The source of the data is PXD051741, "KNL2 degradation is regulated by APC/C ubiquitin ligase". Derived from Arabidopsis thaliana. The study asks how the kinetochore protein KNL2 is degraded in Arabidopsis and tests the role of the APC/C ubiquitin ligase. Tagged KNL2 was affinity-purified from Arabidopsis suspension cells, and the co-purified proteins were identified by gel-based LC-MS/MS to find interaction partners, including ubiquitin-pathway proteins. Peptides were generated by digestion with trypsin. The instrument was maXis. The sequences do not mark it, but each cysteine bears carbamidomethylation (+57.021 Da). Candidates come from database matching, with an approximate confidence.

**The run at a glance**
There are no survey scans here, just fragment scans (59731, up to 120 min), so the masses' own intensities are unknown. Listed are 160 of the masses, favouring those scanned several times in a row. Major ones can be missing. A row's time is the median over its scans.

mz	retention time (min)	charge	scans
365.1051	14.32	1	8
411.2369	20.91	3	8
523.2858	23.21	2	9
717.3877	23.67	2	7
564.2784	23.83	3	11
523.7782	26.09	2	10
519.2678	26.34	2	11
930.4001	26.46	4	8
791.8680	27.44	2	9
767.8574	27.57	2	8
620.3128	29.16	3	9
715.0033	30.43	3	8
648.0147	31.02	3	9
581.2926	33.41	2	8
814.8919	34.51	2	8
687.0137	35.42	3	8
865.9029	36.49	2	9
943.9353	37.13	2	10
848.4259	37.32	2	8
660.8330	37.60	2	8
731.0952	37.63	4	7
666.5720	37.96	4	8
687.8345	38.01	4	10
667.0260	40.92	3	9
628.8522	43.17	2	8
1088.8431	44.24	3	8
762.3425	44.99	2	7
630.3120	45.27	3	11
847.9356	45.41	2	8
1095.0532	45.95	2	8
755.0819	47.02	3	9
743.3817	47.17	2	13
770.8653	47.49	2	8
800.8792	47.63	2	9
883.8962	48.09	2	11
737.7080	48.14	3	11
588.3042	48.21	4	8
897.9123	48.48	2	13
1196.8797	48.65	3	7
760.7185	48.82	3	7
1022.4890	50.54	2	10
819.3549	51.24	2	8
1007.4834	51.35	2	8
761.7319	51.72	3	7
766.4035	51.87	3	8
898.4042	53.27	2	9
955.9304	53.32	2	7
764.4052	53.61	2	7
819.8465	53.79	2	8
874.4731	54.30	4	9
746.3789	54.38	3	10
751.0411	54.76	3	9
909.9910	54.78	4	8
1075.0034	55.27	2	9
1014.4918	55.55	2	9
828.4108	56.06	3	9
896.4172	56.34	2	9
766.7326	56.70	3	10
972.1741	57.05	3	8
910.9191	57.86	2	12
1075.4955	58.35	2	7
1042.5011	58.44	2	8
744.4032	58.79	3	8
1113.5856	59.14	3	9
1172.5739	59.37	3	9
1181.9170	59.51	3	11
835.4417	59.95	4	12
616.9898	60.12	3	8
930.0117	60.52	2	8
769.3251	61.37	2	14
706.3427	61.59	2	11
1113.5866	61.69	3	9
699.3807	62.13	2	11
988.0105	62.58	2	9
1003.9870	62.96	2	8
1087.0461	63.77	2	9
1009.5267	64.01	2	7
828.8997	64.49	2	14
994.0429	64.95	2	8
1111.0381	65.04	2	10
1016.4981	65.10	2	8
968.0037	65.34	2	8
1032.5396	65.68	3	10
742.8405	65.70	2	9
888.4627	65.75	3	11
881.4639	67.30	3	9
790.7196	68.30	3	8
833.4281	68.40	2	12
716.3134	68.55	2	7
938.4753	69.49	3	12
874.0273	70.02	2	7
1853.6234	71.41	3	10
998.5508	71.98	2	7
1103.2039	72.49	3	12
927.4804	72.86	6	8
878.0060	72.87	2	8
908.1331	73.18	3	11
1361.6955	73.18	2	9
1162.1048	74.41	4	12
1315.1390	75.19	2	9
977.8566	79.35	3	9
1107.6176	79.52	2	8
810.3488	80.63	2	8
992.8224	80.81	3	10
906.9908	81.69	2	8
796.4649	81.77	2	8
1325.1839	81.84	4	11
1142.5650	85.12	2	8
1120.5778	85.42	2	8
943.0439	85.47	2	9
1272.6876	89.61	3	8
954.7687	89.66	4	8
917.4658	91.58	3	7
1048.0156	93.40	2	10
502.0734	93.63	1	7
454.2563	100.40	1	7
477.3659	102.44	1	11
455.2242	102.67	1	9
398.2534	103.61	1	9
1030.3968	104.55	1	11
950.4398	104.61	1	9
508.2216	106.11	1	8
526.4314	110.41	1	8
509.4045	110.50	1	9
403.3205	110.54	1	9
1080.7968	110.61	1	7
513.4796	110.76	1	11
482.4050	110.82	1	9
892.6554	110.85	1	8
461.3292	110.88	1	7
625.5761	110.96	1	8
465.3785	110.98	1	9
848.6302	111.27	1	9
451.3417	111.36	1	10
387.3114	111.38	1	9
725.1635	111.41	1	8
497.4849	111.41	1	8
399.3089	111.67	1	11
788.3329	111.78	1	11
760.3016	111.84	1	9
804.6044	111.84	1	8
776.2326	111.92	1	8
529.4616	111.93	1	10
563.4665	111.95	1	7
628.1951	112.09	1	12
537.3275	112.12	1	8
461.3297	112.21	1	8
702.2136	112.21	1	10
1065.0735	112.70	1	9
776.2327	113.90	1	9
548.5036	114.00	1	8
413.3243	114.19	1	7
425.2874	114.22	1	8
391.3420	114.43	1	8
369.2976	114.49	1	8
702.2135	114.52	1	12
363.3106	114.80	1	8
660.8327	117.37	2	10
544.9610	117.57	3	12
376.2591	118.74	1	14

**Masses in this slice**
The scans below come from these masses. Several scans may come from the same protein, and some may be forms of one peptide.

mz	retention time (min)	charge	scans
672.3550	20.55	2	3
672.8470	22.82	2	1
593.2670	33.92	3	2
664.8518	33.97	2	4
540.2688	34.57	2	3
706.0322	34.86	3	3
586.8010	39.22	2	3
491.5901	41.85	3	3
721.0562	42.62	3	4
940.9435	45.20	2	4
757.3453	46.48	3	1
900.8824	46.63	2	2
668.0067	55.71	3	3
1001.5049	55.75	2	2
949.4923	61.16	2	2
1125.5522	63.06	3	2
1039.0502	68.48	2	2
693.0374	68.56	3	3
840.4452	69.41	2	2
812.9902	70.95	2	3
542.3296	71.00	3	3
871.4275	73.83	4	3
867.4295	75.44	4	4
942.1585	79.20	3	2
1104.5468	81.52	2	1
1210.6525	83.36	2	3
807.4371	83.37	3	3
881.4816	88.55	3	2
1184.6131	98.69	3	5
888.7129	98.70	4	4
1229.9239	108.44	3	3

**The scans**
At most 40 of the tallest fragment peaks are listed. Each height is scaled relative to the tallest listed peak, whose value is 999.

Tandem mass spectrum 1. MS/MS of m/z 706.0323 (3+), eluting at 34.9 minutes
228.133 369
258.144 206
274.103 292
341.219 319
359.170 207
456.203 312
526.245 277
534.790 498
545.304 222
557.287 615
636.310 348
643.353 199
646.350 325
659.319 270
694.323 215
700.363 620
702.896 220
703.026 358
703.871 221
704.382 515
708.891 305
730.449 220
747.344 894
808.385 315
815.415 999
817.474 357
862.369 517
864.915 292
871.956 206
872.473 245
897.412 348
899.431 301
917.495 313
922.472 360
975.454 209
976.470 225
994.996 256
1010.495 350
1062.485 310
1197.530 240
Match: KGPGFPSFTEGGHSTQLLQK
Confidence: high
Not ruled out: none found
Assignments: 730.449: y6, 817.474: y7 +S, 534.790: y10^2 +GGH, 815.415: y15^2, 808.385: b16^2, 864.915: b17^2 +L, 258.144: y2-NH3, 976.470: b19-H2O^2, 700.363: precursor-NH3^3, 359.170: int GPGF

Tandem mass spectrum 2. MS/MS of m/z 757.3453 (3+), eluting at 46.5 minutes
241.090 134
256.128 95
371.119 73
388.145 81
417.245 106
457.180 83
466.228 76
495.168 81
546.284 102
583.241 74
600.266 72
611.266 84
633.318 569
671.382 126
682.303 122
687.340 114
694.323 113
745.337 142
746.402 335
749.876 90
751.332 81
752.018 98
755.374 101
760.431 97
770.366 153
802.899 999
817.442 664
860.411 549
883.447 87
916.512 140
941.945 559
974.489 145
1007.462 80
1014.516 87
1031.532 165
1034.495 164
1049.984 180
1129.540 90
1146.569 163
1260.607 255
Match: GNSEYDPDFSAIADGDKEALR
Confidence: high
Not ruled out: none found
Assignments: 974.489: y9, 802.899: y15^2, 860.411: y16^2 +D, 941.945: y17^2 +Y, 1049.984: y19^2 +SE, 388.145: b4, 241.090: b3-H2O, 371.119: b4-NH3

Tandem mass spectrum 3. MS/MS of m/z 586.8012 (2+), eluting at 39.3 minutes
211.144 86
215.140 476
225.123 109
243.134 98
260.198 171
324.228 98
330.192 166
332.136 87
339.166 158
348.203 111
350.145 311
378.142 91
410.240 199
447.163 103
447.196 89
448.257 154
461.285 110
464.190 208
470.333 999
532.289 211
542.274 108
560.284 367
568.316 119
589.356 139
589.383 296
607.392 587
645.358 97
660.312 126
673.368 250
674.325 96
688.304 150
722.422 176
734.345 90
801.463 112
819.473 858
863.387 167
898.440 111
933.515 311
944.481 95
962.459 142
Match: LPVEGDNPFGK
Confidence: high
Not ruled out: none found
Assignments: 448.257: y4, 339.166: y6^2 +DN, 734.345: y7 +G, 863.387: y8 +E, 962.459: y9 +V, 211.144: b2 +LP

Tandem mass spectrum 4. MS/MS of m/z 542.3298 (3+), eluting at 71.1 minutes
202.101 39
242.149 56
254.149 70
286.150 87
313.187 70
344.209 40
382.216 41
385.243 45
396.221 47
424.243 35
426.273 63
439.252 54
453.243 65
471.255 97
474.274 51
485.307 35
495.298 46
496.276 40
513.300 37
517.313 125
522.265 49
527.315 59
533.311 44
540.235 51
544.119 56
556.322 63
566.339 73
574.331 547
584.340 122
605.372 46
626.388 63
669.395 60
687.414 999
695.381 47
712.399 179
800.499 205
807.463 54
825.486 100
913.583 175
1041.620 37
Match: AQVTALQLIIGTLQR
Confidence: very high
Not ruled out: none found
Assignments: 517.313: y4, 574.331: y5 +G, 687.414: y6 +I, 344.209: y6^2, 800.499: y7 +I, 913.583: y8 +L, 471.255: b5, 584.340: b6 +L, 712.399: b7 +Q, 825.486: b8 +L, 286.150: y2-NH3, 556.322: y5-H2O, 453.243: b5-H2O, 242.149: int LQ, 313.187: int ALQ, 385.243: int VTAL, 426.273: int ALQL

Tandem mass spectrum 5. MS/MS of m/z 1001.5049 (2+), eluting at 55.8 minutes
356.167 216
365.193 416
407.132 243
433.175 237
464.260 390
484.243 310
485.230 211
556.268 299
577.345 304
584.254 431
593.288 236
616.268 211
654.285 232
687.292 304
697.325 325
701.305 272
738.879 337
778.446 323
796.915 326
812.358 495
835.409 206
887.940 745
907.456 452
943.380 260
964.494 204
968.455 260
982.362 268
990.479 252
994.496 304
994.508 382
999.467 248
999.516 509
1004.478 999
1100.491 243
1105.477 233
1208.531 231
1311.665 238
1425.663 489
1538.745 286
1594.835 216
Match: NLHVLSQLEGVDLDMYR
Confidence: very high
Not ruled out: none found
Assignments: 584.254: y4, 697.325: y5 +L, 812.358: y6 +D, 968.455: y8 +GV, 1425.663: y12, 1538.745: y13 +L, 887.940: y15^2 +HV, 365.193: b3 +NLH, 464.260: b4 +V, 577.345: b5 +L

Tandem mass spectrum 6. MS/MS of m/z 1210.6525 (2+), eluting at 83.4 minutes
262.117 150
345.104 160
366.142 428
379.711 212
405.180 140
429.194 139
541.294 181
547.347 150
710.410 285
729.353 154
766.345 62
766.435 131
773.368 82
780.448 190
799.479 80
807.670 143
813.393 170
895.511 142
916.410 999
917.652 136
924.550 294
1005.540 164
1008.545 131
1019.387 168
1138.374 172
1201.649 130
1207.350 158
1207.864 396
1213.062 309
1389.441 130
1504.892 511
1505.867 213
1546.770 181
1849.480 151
Match: VIEAQEDMPILSAVTLYSSLLK
Confidence: low
Not ruled out: none found
Assignments: 547.347: y5, 710.410: y6 +Y, 924.550: y8 +TL, 1504.892: y14, 541.294: b5, 916.410: b8 +EDM, 1201.649: precursor-H2O^2

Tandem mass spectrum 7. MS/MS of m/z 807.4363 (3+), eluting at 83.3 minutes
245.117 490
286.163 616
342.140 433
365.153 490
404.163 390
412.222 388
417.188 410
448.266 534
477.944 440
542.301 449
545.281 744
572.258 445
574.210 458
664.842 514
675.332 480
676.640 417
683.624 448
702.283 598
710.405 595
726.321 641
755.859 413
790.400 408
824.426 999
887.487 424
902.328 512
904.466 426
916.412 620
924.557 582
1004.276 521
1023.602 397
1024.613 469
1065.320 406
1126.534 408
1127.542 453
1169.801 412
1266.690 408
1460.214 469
Match: VIEAQEDMPILSAVTLYSSLLK
Confidence: low
Not ruled out: none found
Assignments: 710.405: y6, 924.557: y8 +TL, 1023.602: y9 +V, 916.412: b8, 1126.534: b10 +PI, 1024.613: y9 M+1, 1127.542: b10 M+1

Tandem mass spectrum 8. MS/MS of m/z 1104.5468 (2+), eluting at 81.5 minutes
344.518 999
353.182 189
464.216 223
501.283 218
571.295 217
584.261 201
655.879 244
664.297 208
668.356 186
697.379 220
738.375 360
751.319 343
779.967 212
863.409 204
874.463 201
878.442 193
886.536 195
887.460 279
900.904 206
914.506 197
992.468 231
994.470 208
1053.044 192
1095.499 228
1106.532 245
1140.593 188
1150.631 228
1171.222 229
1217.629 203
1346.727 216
Match: QGALIAMAMVMVQISEASDSR
Confidence: high
Not ruled out: none found
Assignments: 464.216: y4, 664.297: y6 +EA, 751.319: y7 +S, 992.468: y9 +QI, 863.409: y16^2, 887.460: b9, 353.182: b4-NH3, 668.356: b7-NH3

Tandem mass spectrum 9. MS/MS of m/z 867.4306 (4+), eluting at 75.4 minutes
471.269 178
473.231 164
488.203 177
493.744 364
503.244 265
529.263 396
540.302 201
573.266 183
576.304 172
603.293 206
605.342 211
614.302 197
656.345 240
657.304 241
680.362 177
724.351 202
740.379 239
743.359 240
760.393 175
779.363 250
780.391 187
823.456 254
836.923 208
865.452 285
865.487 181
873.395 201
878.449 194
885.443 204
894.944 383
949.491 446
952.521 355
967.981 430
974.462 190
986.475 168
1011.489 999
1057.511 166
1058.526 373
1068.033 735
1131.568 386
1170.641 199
Match: SENKDDALLAFQISFDLVENEHQAFLMSVR
Confidence: high
Not ruled out: none found
Assignments: 605.342: y5, 823.456: y7 +AF, 780.391: y13^2, 836.923: y14^2 +L, 967.981: y16^2 +FD, 1011.489: y17^2 +S, 1068.033: y18^2 +I, 865.452: y22^3, 873.395: b8, 986.475: b9 +L, 493.744: b9^2, 1057.511: b10 +A, 529.263: b10^2, 885.443: y15-H2O^2

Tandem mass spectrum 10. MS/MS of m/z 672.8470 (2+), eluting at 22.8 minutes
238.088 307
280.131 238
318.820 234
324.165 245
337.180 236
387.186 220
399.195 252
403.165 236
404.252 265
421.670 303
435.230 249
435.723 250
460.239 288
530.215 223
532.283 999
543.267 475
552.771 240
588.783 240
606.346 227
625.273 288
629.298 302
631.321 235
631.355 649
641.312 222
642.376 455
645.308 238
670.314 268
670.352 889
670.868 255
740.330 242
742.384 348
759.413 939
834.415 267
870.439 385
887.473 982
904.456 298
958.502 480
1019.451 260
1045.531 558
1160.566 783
Match: IAN(deam)SAQQVANTAR
Confidence: very high
Not ruled out: none found
Assignments: 532.283: y5, 631.355: y6 +V, 759.413: y7 +Q, 887.473: y8 +Q, 958.502: y9 +A, 1045.531: y10 +S, 1160.566: y11 +N(deam), 387.186: b4, 742.384: y7-NH3, 870.439: y8-NH3, 435.230: y8-H2O^2, 435.723: y8-NH3^2

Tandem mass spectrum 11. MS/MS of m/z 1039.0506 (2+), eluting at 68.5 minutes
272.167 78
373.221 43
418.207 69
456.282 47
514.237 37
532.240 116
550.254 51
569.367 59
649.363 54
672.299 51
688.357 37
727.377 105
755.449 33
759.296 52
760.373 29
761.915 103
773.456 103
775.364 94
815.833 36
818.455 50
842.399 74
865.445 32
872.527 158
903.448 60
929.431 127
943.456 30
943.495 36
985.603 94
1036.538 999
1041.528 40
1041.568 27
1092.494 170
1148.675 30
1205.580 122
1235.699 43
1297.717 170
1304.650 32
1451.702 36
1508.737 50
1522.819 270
Match: TAVLALGFVLYSDPEQTPR
Confidence: very high
Not ruled out: none found
Assignments: 272.167: y2 +PR, 373.221: y3 +T, 727.377: y6 +PEQ, 842.399: y7 +D, 929.431: y8 +S, 1092.494: y9 +Y, 1205.580: y10 +L, 1304.650: y11 +V, 1451.702: y12 +F, 1508.737: y13 +G, 456.282: b5, 569.367: b6 +L, 773.456: b8 +GF, 872.527: b9 +V, 985.603: b10 +L, 1148.675: b11 +Y, 1235.699: b12 +S, 755.449: b8-H2O

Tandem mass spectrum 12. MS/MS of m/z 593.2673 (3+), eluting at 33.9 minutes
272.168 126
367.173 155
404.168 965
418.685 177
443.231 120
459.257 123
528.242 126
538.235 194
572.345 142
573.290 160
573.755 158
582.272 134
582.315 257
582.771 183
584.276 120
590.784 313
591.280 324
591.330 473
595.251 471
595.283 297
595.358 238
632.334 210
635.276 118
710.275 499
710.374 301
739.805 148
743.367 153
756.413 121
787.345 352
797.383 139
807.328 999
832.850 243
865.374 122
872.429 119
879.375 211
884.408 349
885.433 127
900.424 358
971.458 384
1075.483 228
Match: LSVGGHDYAAPDSSMDR
Confidence: high
Not ruled out: none found
Assignments: 595.251: y5, 710.275: y6 +D, 807.328: y7 +P, 404.168: y7^2, 739.805: y14^2, 832.850: y16^2 +SV, 900.424: b9, 971.458: b10 +A, 872.429: a9

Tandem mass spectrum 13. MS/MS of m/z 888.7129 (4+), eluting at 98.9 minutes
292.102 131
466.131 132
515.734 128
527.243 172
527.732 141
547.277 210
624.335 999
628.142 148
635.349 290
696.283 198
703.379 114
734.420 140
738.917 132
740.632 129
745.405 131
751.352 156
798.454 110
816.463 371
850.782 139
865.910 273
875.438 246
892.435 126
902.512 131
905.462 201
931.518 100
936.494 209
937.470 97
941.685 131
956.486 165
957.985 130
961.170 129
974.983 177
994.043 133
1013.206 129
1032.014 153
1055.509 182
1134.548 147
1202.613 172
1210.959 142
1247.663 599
Match: YGAALAVGISCAGTGLSEAISLLEPLTSDVVDFVR
Confidence: high
Not ruled out: none found
Assignments: 635.349: y5, 734.420: y6 +V, 936.494: y8 +SD, 1247.663: y11 +PLT, 624.335: y11^2, 745.405: y13^2 +LE, 547.277: b6, 703.379: b8 +VG, 816.463: b9 +I, 1134.548: b12 +SCA, 798.454: b9-H2O

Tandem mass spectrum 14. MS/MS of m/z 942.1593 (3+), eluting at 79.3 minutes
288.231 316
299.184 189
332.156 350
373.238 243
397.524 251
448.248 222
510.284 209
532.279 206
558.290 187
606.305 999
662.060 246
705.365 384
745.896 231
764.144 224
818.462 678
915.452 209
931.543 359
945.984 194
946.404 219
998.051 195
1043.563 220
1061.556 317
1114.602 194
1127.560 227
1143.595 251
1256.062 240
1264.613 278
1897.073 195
Match: SVLYTDSAVAGEAAGISMGLLLVGTATEK
Confidence: low
Not ruled out: none found
Assignments: 448.248: y4, 606.305: y6 +GT, 705.365: y7 +V, 818.462: y8 +L, 931.543: y9 +L, 1264.613: b13

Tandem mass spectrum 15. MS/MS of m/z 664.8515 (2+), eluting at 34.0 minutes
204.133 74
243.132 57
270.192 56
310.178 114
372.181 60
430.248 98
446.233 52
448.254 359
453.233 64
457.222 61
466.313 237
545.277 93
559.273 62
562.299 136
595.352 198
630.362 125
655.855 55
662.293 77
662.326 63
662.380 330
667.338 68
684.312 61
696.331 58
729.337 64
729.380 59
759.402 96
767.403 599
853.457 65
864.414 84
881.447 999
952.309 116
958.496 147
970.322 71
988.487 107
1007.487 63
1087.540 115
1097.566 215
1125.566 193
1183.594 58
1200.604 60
Match: RLPVEGDNPFGK
Confidence: very high
Not ruled out: none found
Assignments: 204.133: y2 +GK, 448.254: y4 +PF, 562.299: y5 +N, 270.192: b2 +RL, 466.313: b4 +PV, 595.352: b5 +E, 767.403: b7 +GD, 881.447: b8 +N, 1125.566: b10 +PF, 430.248: y4-H2O, 545.277: y5-NH3, 864.414: b8-NH3, 853.457: a8, 1097.566: a10

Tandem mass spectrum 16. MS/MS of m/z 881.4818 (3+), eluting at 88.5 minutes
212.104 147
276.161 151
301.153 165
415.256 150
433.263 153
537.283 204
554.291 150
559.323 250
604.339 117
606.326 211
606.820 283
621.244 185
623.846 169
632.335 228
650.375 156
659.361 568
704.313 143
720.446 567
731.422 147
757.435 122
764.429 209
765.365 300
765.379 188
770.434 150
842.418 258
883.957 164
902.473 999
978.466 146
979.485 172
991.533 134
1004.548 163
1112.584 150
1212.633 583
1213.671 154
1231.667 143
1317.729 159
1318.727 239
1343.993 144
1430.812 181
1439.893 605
Match: IFQFLNQIIEALPNVPSPDLAFR
Confidence: low
Not ruled out: none found
Assignments: 902.473: y8, 1212.633: y11 +PNV, 606.820: y11^2, 1004.548: b8, 1317.729: b11 +IEA, 1430.812: b12 +L, 632.335: b5-NH3, 1318.727: b11 M+1

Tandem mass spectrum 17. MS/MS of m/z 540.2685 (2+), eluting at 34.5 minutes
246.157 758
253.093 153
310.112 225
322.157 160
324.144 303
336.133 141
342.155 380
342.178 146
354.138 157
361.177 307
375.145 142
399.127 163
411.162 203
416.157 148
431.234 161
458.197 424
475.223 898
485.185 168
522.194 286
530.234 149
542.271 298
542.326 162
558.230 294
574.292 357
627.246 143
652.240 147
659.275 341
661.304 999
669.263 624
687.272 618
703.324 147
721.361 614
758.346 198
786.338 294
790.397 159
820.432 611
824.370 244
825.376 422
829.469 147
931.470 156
Match: MQVFGVENR
Confidence: high
Not ruled out: none found
Assignments: 574.292: y5, 721.361: y6 +F, 820.432: y7 +V, 931.470: y8-NH3

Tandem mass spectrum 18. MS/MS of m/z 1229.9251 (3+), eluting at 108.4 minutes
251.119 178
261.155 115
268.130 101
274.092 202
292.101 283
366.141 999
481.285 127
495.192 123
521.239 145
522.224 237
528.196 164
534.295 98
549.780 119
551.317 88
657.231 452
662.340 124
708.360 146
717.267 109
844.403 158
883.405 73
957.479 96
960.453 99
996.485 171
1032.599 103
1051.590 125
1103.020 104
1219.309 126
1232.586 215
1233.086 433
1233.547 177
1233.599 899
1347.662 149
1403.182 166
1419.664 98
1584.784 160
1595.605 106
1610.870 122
Match: DKLPDIGSEYEGDADTVIDAVEFVLLNFTEMNK
Confidence: low
Not ruled out: none found
Assignments: 261.155: y2 +NK, 521.239: y4 +EM, 883.405: y7 +NFT, 996.485: y8 +L, 1403.182: b26^2

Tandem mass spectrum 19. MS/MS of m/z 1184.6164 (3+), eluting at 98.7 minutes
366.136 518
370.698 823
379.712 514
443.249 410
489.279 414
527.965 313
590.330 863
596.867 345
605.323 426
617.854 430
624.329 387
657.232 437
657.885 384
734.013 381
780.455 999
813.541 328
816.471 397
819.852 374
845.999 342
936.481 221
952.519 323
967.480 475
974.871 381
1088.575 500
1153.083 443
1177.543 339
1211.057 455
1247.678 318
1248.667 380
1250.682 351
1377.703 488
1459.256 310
The same neutral mass as scan 13, at another charge and at about the same time. Recurring here: that scan's b9, y8, y11 and y11^2.
Match: YGAALAVGISCAGTGLSEAISLLEPLTSDVVDFVR
Confidence: low
Not ruled out: none found
Assignments: 936.481: y8, 1247.678: y11 +PLT, 624.329: y11^2, 816.471: b9

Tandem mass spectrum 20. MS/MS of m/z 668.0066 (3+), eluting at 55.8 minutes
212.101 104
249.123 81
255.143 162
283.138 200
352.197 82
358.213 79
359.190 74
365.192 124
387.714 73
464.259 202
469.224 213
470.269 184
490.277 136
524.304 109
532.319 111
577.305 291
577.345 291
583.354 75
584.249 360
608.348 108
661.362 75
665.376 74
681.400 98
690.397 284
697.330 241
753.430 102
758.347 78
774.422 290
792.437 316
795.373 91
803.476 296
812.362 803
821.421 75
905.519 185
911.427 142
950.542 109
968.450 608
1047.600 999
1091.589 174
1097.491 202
Same neutral mass as scan 5, at another charge and at about the same time. Shared peaks include that scan's b3, b4, b5, y4, y5, y6 and y8.
Match: NLHVLSQLEGVDLDMYR
Confidence: very high
Not ruled out: none found
Assignments: 469.224: y3 +MYR, 584.249: y4 +D, 697.330: y5 +L, 812.362: y6 +D, 911.427: y7 +V, 968.450: y8 +G, 1097.491: y9 +E, 365.192: b3 +NLH, 464.259: b4 +V, 577.345: b5 +L, 792.437: b7 +SQ, 905.519: b8 +L, 1091.589: b10 +EG, 774.422: b7-H2O, 387.714: b7-H2O^2

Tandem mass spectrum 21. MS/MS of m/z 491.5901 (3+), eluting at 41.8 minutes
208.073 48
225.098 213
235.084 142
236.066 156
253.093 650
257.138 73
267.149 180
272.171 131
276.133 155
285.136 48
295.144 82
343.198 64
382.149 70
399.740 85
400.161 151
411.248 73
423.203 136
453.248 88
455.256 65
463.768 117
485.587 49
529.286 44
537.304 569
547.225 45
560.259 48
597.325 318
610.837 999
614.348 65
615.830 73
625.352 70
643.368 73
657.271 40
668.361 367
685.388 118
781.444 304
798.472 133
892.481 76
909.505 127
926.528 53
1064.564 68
Match: no peptide assigned

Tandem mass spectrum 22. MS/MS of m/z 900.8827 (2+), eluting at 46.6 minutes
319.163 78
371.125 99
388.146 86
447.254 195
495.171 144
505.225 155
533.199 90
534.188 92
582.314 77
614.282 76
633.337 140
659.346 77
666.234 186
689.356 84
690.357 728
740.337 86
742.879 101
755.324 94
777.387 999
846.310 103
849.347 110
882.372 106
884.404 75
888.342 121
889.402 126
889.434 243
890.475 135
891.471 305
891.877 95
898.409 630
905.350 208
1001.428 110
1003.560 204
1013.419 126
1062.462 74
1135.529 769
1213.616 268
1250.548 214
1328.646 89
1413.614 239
Match: GNSEYDPDFSAIADGDK
Confidence: high
Not ruled out: none found
Assignments: 319.163: y3 +GDK, 505.225: y5 +AD, 689.356: y7 +AI, 1135.529: y11, 1250.548: y12 +D, 1413.614: y13 +Y, 388.146: b4, 666.234: b6 +YD, 371.125: b4-NH3, 533.199: b5-H2O, 534.188: b5-NH3, 891.877: precursor-H2O^2, 495.171: int SEYD

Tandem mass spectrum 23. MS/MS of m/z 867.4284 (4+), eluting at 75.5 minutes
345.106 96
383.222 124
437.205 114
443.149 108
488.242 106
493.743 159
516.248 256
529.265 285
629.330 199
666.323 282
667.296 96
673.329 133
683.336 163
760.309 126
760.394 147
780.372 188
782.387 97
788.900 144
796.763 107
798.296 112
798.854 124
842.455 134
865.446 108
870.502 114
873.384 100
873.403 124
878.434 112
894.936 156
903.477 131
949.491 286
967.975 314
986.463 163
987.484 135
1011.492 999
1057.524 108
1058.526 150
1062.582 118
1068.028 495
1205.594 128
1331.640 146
The same precursor as scan 9 and at about the same time. The peaks in common include that scan's b9^2, b10, b10^2, y13^2, y16^2, y17^2, y18^2 and y22^3.
Match: SENKDDALLAFQISFDLVENEHQAFLMSVR
Confidence: high
Not ruled out: none found
Assignments: 1331.640: y11, 666.323: y11^2, 780.372: y13^2 +VE, 967.975: y16^2 +FDL, 1011.492: y17^2 +S, 1068.028: y18^2 +I, 1205.594: y20^2 +FQ, 865.446: y22^3 +LA, 760.309: b7, 873.403: b8 +L, 437.205: b8^2, 986.463: b9 +L, 493.743: b9^2, 1057.524: b10 +A, 529.265: b10^2

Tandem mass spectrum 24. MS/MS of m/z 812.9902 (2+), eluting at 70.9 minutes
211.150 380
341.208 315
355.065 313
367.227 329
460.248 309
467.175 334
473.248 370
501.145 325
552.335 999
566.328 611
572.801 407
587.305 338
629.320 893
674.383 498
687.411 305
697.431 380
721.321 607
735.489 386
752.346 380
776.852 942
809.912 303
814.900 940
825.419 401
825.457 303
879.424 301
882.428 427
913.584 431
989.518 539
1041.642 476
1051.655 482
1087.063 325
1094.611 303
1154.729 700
Match: AQVTALQLIIGTLQR
Confidence: high
Not ruled out: none found
Assignments: 687.411: y6, 913.584: y8 +LI, 1041.642: y9 +Q, 1154.729: y10 +L, 1051.655: b10, 566.328: b6-H2O

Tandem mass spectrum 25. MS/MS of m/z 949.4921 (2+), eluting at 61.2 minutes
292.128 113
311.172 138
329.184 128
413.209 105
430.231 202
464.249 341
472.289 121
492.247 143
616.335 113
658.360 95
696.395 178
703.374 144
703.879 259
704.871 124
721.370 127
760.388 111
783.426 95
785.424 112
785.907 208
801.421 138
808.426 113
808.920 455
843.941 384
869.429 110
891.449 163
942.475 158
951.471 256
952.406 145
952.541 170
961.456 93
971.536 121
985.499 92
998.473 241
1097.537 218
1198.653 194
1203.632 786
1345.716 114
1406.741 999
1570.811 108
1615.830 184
Match: LTNYPLVVEYLDTETK
Confidence: high
Not ruled out: none found
Assignments: 869.429: y7, 998.473: y8 +E, 1097.537: y9 +V, 1406.741: y12 +PLV, 703.879: y12^2, 329.184: b3 +LTN, 492.247: b4 +Y, 311.172: b3-H2O, 464.249: a4

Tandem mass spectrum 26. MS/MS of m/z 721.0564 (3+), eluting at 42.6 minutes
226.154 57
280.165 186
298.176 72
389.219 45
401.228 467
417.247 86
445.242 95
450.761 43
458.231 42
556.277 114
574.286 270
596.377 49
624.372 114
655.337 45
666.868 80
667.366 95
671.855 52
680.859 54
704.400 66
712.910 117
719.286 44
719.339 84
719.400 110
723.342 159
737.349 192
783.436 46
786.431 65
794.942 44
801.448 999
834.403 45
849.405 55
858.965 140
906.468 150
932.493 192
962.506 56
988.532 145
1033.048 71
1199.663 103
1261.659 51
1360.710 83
Match: PSLFEYPKPTTVPTANTAVK
Confidence: high
Not ruled out: none found
Assignments: 704.400: y7, 801.448: y8 +P, 401.228: y8^2, 450.761: y9^2 +V, 1199.663: y12 +PTT, 712.910: y14^2 +PK, 858.965: y16^2 +EY, 932.493: y17^2 +F, 298.176: b3 +PSL, 445.242: b4 +F, 574.286: b5 +E, 737.349: b6 +Y, 834.403: b7 +P, 962.506: b8 +K, 1261.659: b11 +PTT, 1360.710: b12 +V, 680.859: b12^2, 783.436: y8-H2O, 280.165: b3-H2O, 556.277: b5-H2O, 719.339: b6-H2O, 671.855: b12-H2O^2, 417.247: a4, 226.154: int PK, 389.219: int YPK, 624.372: int PKPTTV

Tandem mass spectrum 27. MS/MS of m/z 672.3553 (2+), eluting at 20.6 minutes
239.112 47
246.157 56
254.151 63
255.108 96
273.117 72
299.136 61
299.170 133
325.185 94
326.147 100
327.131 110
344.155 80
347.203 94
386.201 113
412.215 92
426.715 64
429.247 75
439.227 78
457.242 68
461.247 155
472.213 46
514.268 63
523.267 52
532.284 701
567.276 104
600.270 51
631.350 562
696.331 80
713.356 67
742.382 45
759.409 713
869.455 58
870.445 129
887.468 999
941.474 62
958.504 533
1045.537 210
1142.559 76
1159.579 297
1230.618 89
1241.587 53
Against scan 10, this peptide measures about 0.98 Da lighter. The peaks in common include that scan's y5, y6, y7, y8, y9 and y10. Shifted by that mass: that scan's b4 to 386.201, y11 to 1159.579.
Match: IANSAQQVANTAR
Confidence: very high
Not ruled out: none found
Assignments: 246.157: y2 +AR, 347.203: y3 +T, 461.247: y4 +N, 532.284: y5 +A, 631.350: y6 +V, 759.409: y7 +Q, 887.468: y8 +Q, 958.504: y9 +A, 1045.537: y10 +S, 523.267: y10^2, 1159.579: y11 +N, 1230.618: y12 +A, 299.170: b3 +IAN, 386.201: b4 +S, 457.242: b5 +A, 713.356: b7 +QQ, 514.268: y5-H2O, 742.382: y7-NH3, 869.455: y8-H2O, 870.445: y8-NH3, 941.474: y9-NH3, 1142.559: y11-NH3, 439.227: b5-H2O, 696.331: b7-NH3, 429.247: a5, 255.108: int ANS-H2O, 273.117: int ANS, 344.155: int ANSA

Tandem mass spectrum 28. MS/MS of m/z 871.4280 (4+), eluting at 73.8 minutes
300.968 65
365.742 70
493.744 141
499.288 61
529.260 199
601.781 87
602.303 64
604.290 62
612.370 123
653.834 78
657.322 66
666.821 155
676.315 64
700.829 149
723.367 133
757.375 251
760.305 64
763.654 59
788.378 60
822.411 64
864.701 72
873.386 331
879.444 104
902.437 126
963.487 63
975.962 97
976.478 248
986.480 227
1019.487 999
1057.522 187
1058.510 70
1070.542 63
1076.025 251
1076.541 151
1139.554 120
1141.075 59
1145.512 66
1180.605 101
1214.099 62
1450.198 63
Relative to scan 9, the neutral mass is about 15.99 Da heavier. Recurring here: scan 9's b8, b9, b9^2, b10 and b10^2. Shifted by that mass, divided by the ion's charge: scan 9's y13^2 to 788.378, y16^2 to 975.962, y17^2 to 1019.487, y18^2 to 1076.025.
Match: SENKDDALLAFQISFDLVENEHQAFLM(ox)SVR
Confidence: high
Not ruled out: none found
Assignments: 788.378: y13^2, 902.437: y15^2 +DL, 975.962: y16^2 +F, 1019.487: y17^2 +S, 1076.025: y18^2 +I, 760.305: b7, 873.386: b8 +L, 986.480: b9 +L, 493.744: b9^2, 1057.522: b10 +A, 529.260: b10^2, 666.821: b12^2 +FQ, 723.367: b13^2 +I, 822.411: y7-NH3

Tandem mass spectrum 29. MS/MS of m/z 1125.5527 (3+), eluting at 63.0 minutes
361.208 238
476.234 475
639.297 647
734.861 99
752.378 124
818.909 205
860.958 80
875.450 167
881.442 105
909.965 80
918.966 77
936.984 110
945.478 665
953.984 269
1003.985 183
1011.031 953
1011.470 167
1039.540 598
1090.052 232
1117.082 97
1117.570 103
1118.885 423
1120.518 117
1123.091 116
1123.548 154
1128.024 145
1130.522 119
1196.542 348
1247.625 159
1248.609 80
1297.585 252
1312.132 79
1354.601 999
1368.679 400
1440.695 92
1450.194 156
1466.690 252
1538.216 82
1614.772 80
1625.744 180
Match: STNVEVIQHGACLGLGLSALGTADEEIYDDVK
Confidence: high
Not ruled out: none found
Assignments: 361.208: y3 +DVK, 476.234: y4 +D, 639.297: y5 +Y, 752.378: y6 +I, 881.442: y7 +E, 1196.542: y10 +ADE, 1297.585: y11 +T, 1354.601: y12 +G, 1625.744: y15 +SAL, 1466.690: b14, 818.909: b16^2 +LG, 875.450: b17^2 +L, 918.966: b18^2 +S, 1011.031: b20^2 +AL, 1039.540: b21^2 +G, 1090.052: b22^2 +T, 1247.625: b25^2 +ADE, 1312.132: b26^2 +E, 1368.679: b27^2 +I, 1450.194: b28^2 +Y, 1614.772: b31^2 +DDV, 909.965: b18-H2O^2, 945.478: b19-H2O^2, 1117.082: b23-NH3^2

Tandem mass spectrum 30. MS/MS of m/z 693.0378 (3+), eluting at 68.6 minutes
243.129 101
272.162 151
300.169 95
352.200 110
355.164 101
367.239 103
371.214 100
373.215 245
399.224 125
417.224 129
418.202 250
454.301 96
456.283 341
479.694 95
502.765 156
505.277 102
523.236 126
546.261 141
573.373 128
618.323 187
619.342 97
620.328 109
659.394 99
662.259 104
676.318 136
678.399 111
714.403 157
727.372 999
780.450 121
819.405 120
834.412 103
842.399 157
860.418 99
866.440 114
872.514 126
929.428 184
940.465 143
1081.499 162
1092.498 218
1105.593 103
Same neutral mass as scan 11, at another charge and at about the same time. The peaks in common include scan 11's b5, b9, y3, y6, y7, y8 and y9.
Match: TAVLALGFVLYSDPEQTPR
Confidence: high
Not ruled out: none found
Assignments: 373.215: y3 +TPR, 727.372: y6 +PEQ, 842.399: y7 +D, 929.428: y8 +S, 1092.498: y9 +Y, 272.162: b3 +TAV, 456.283: b5 +LA, 872.514: b9, 367.239: b4-H2O, 355.164: int PEQ

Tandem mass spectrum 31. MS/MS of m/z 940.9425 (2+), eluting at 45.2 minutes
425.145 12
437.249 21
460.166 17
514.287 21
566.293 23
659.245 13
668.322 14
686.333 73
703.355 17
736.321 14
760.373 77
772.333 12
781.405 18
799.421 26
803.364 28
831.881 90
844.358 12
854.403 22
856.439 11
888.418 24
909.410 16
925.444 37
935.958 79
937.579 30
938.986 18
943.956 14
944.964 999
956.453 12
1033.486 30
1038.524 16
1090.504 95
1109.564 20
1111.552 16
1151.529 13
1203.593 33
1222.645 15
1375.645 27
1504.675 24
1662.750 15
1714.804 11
Match: YGGM(ox)YALALAYSGTANNK
Confidence: high
Not ruled out: none found
Assignments: 854.403: y8, 925.444: y9 +A, 1038.524: y10 +L, 1109.564: y11 +A, 1222.645: y12 +L, 425.145: b4, 659.245: b6 +YA, 772.333: b7 +L, 956.453: b9 +AL

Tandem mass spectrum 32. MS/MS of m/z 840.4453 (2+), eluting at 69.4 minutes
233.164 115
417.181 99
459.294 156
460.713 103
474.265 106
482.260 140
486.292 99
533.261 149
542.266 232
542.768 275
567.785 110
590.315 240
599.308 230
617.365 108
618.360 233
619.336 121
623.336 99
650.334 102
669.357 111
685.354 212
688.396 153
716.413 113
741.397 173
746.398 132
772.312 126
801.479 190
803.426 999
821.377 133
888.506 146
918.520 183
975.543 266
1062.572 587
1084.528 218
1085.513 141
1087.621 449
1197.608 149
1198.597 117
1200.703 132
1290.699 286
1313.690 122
Match: FLEDISSSLTDLAIR
Confidence: high
Not ruled out: none found
Assignments: 688.396: y6, 801.479: y7 +L, 888.506: y8 +S, 975.543: y9 +S, 1062.572: y10 +S, 233.164: a2

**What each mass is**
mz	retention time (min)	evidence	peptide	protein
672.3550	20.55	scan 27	IANSAQQVANTAR	VPS35A
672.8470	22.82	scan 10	IAN(deam)SAQQVANTAR	VPS35A
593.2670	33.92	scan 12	LSVGGHDYAAPDSSMDR	At2g02160
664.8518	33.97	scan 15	RLPVEGDNPFGK	VPS35A
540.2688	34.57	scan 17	MQVFGVENR	VPS35A
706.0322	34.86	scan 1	KGPGFPSFTEGGHSTQLLQK	At2g02160
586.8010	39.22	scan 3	LPVEGDNPFGK	VPS35A
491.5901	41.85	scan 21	unknown	-
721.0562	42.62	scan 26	PSLFEYPKPTTVPTANTAVK	RPN2A
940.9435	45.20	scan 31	YGGM(ox)YALALAYSGTANNK	RPN2A (or a close relative)
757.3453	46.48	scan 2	GNSEYDPDFSAIADGDKEALR	At2g02160
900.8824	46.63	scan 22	GNSEYDPDFSAIADGDK	At2g02160
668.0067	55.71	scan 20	NLHVLSQLEGVDLDMYR	VPS35A
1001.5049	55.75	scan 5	NLHVLSQLEGVDLDMYR	VPS35A
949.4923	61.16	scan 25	LTNYPLVVEYLDTETK	VPS35A
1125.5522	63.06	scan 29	STNVEVIQHGACLGLGLSALGTADEEIYDDVK	RPN2A
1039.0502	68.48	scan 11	TAVLALGFVLYSDPEQTPR	RPN2A (or a close relative)
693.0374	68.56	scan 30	TAVLALGFVLYSDPEQTPR	RPN2A (or a close relative)
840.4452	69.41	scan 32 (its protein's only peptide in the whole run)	FLEDISSSLTDLAIR	At1g67690 (rests on one peptide)
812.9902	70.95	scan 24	AQVTALQLIIGTLQR	VPS35A
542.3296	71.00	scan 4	AQVTALQLIIGTLQR	VPS35A
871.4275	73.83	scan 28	SENKDDALLAFQISFDLVENEHQAFLM(ox)SVR	a variant or close relative of RPN2A
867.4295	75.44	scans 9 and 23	SENKDDALLAFQISFDLVENEHQAFLMSVR	a variant or close relative of RPN2A
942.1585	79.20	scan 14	SVLYTDSAVAGEAAGISMGLLLVGTATEK (uncertain)	RPN2A, if the peptide is right
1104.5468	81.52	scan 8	QGALIAMAMVMVQISEASDSR	RPN2A (or a close relative)
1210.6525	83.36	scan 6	VIEAQEDMPILSAVTLYSSLLK (uncertain)	VPS35A, if the peptide is right
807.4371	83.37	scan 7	VIEAQEDMPILSAVTLYSSLLK (uncertain)	VPS35A, if the peptide is right
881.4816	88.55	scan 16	IFQFLNQIIEALPNVPSPDLAFR (uncertain)	VPS35A, if the peptide is right
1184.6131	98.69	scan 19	YGAALAVGISCAGTGLSEAISLLEPLTSDVVDFVR (uncertain)	RPN2A (or a close relative), if the peptide is right
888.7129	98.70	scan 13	YGAALAVGISCAGTGLSEAISLLEPLTSDVVDFVR	RPN2A (or a close relative)
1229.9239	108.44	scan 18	DKLPDIGSEYEGDADTVIDAVEFVLLNFTEMNK (uncertain)	VPS35A, if the peptide is right

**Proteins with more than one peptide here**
- Scans 1, 2, 12 and 22: 4 peptides of Zinc finger CCCH domain-containing protein 17 (At2g02160, Q9ZUM0). These scans cover residues 224-243, 297-317 and 379-395 of its 669 residues.
- Scans 3, 4, 5, 10, 15, 17, 20, 24, 25 and 27: 7 peptides of Vacuolar protein sorting-associated protein 35A (VPS35A, Q7X659). These scans cover residues 219-235, 412-427, 536-547, 616-639 and 694-706 of its 787 residues. Scans 6, 7, 16 and 18 may belong here too.
- Scans 8, 9, 11, 13, 23, 26, 28, 29, 30 and 31: 7 peptides of 26S proteasome non-ATPase regulatory subunit 1 homolog A (RPN2A, O48844) or of its close relatives. Scans 14 and 19 may belong here too.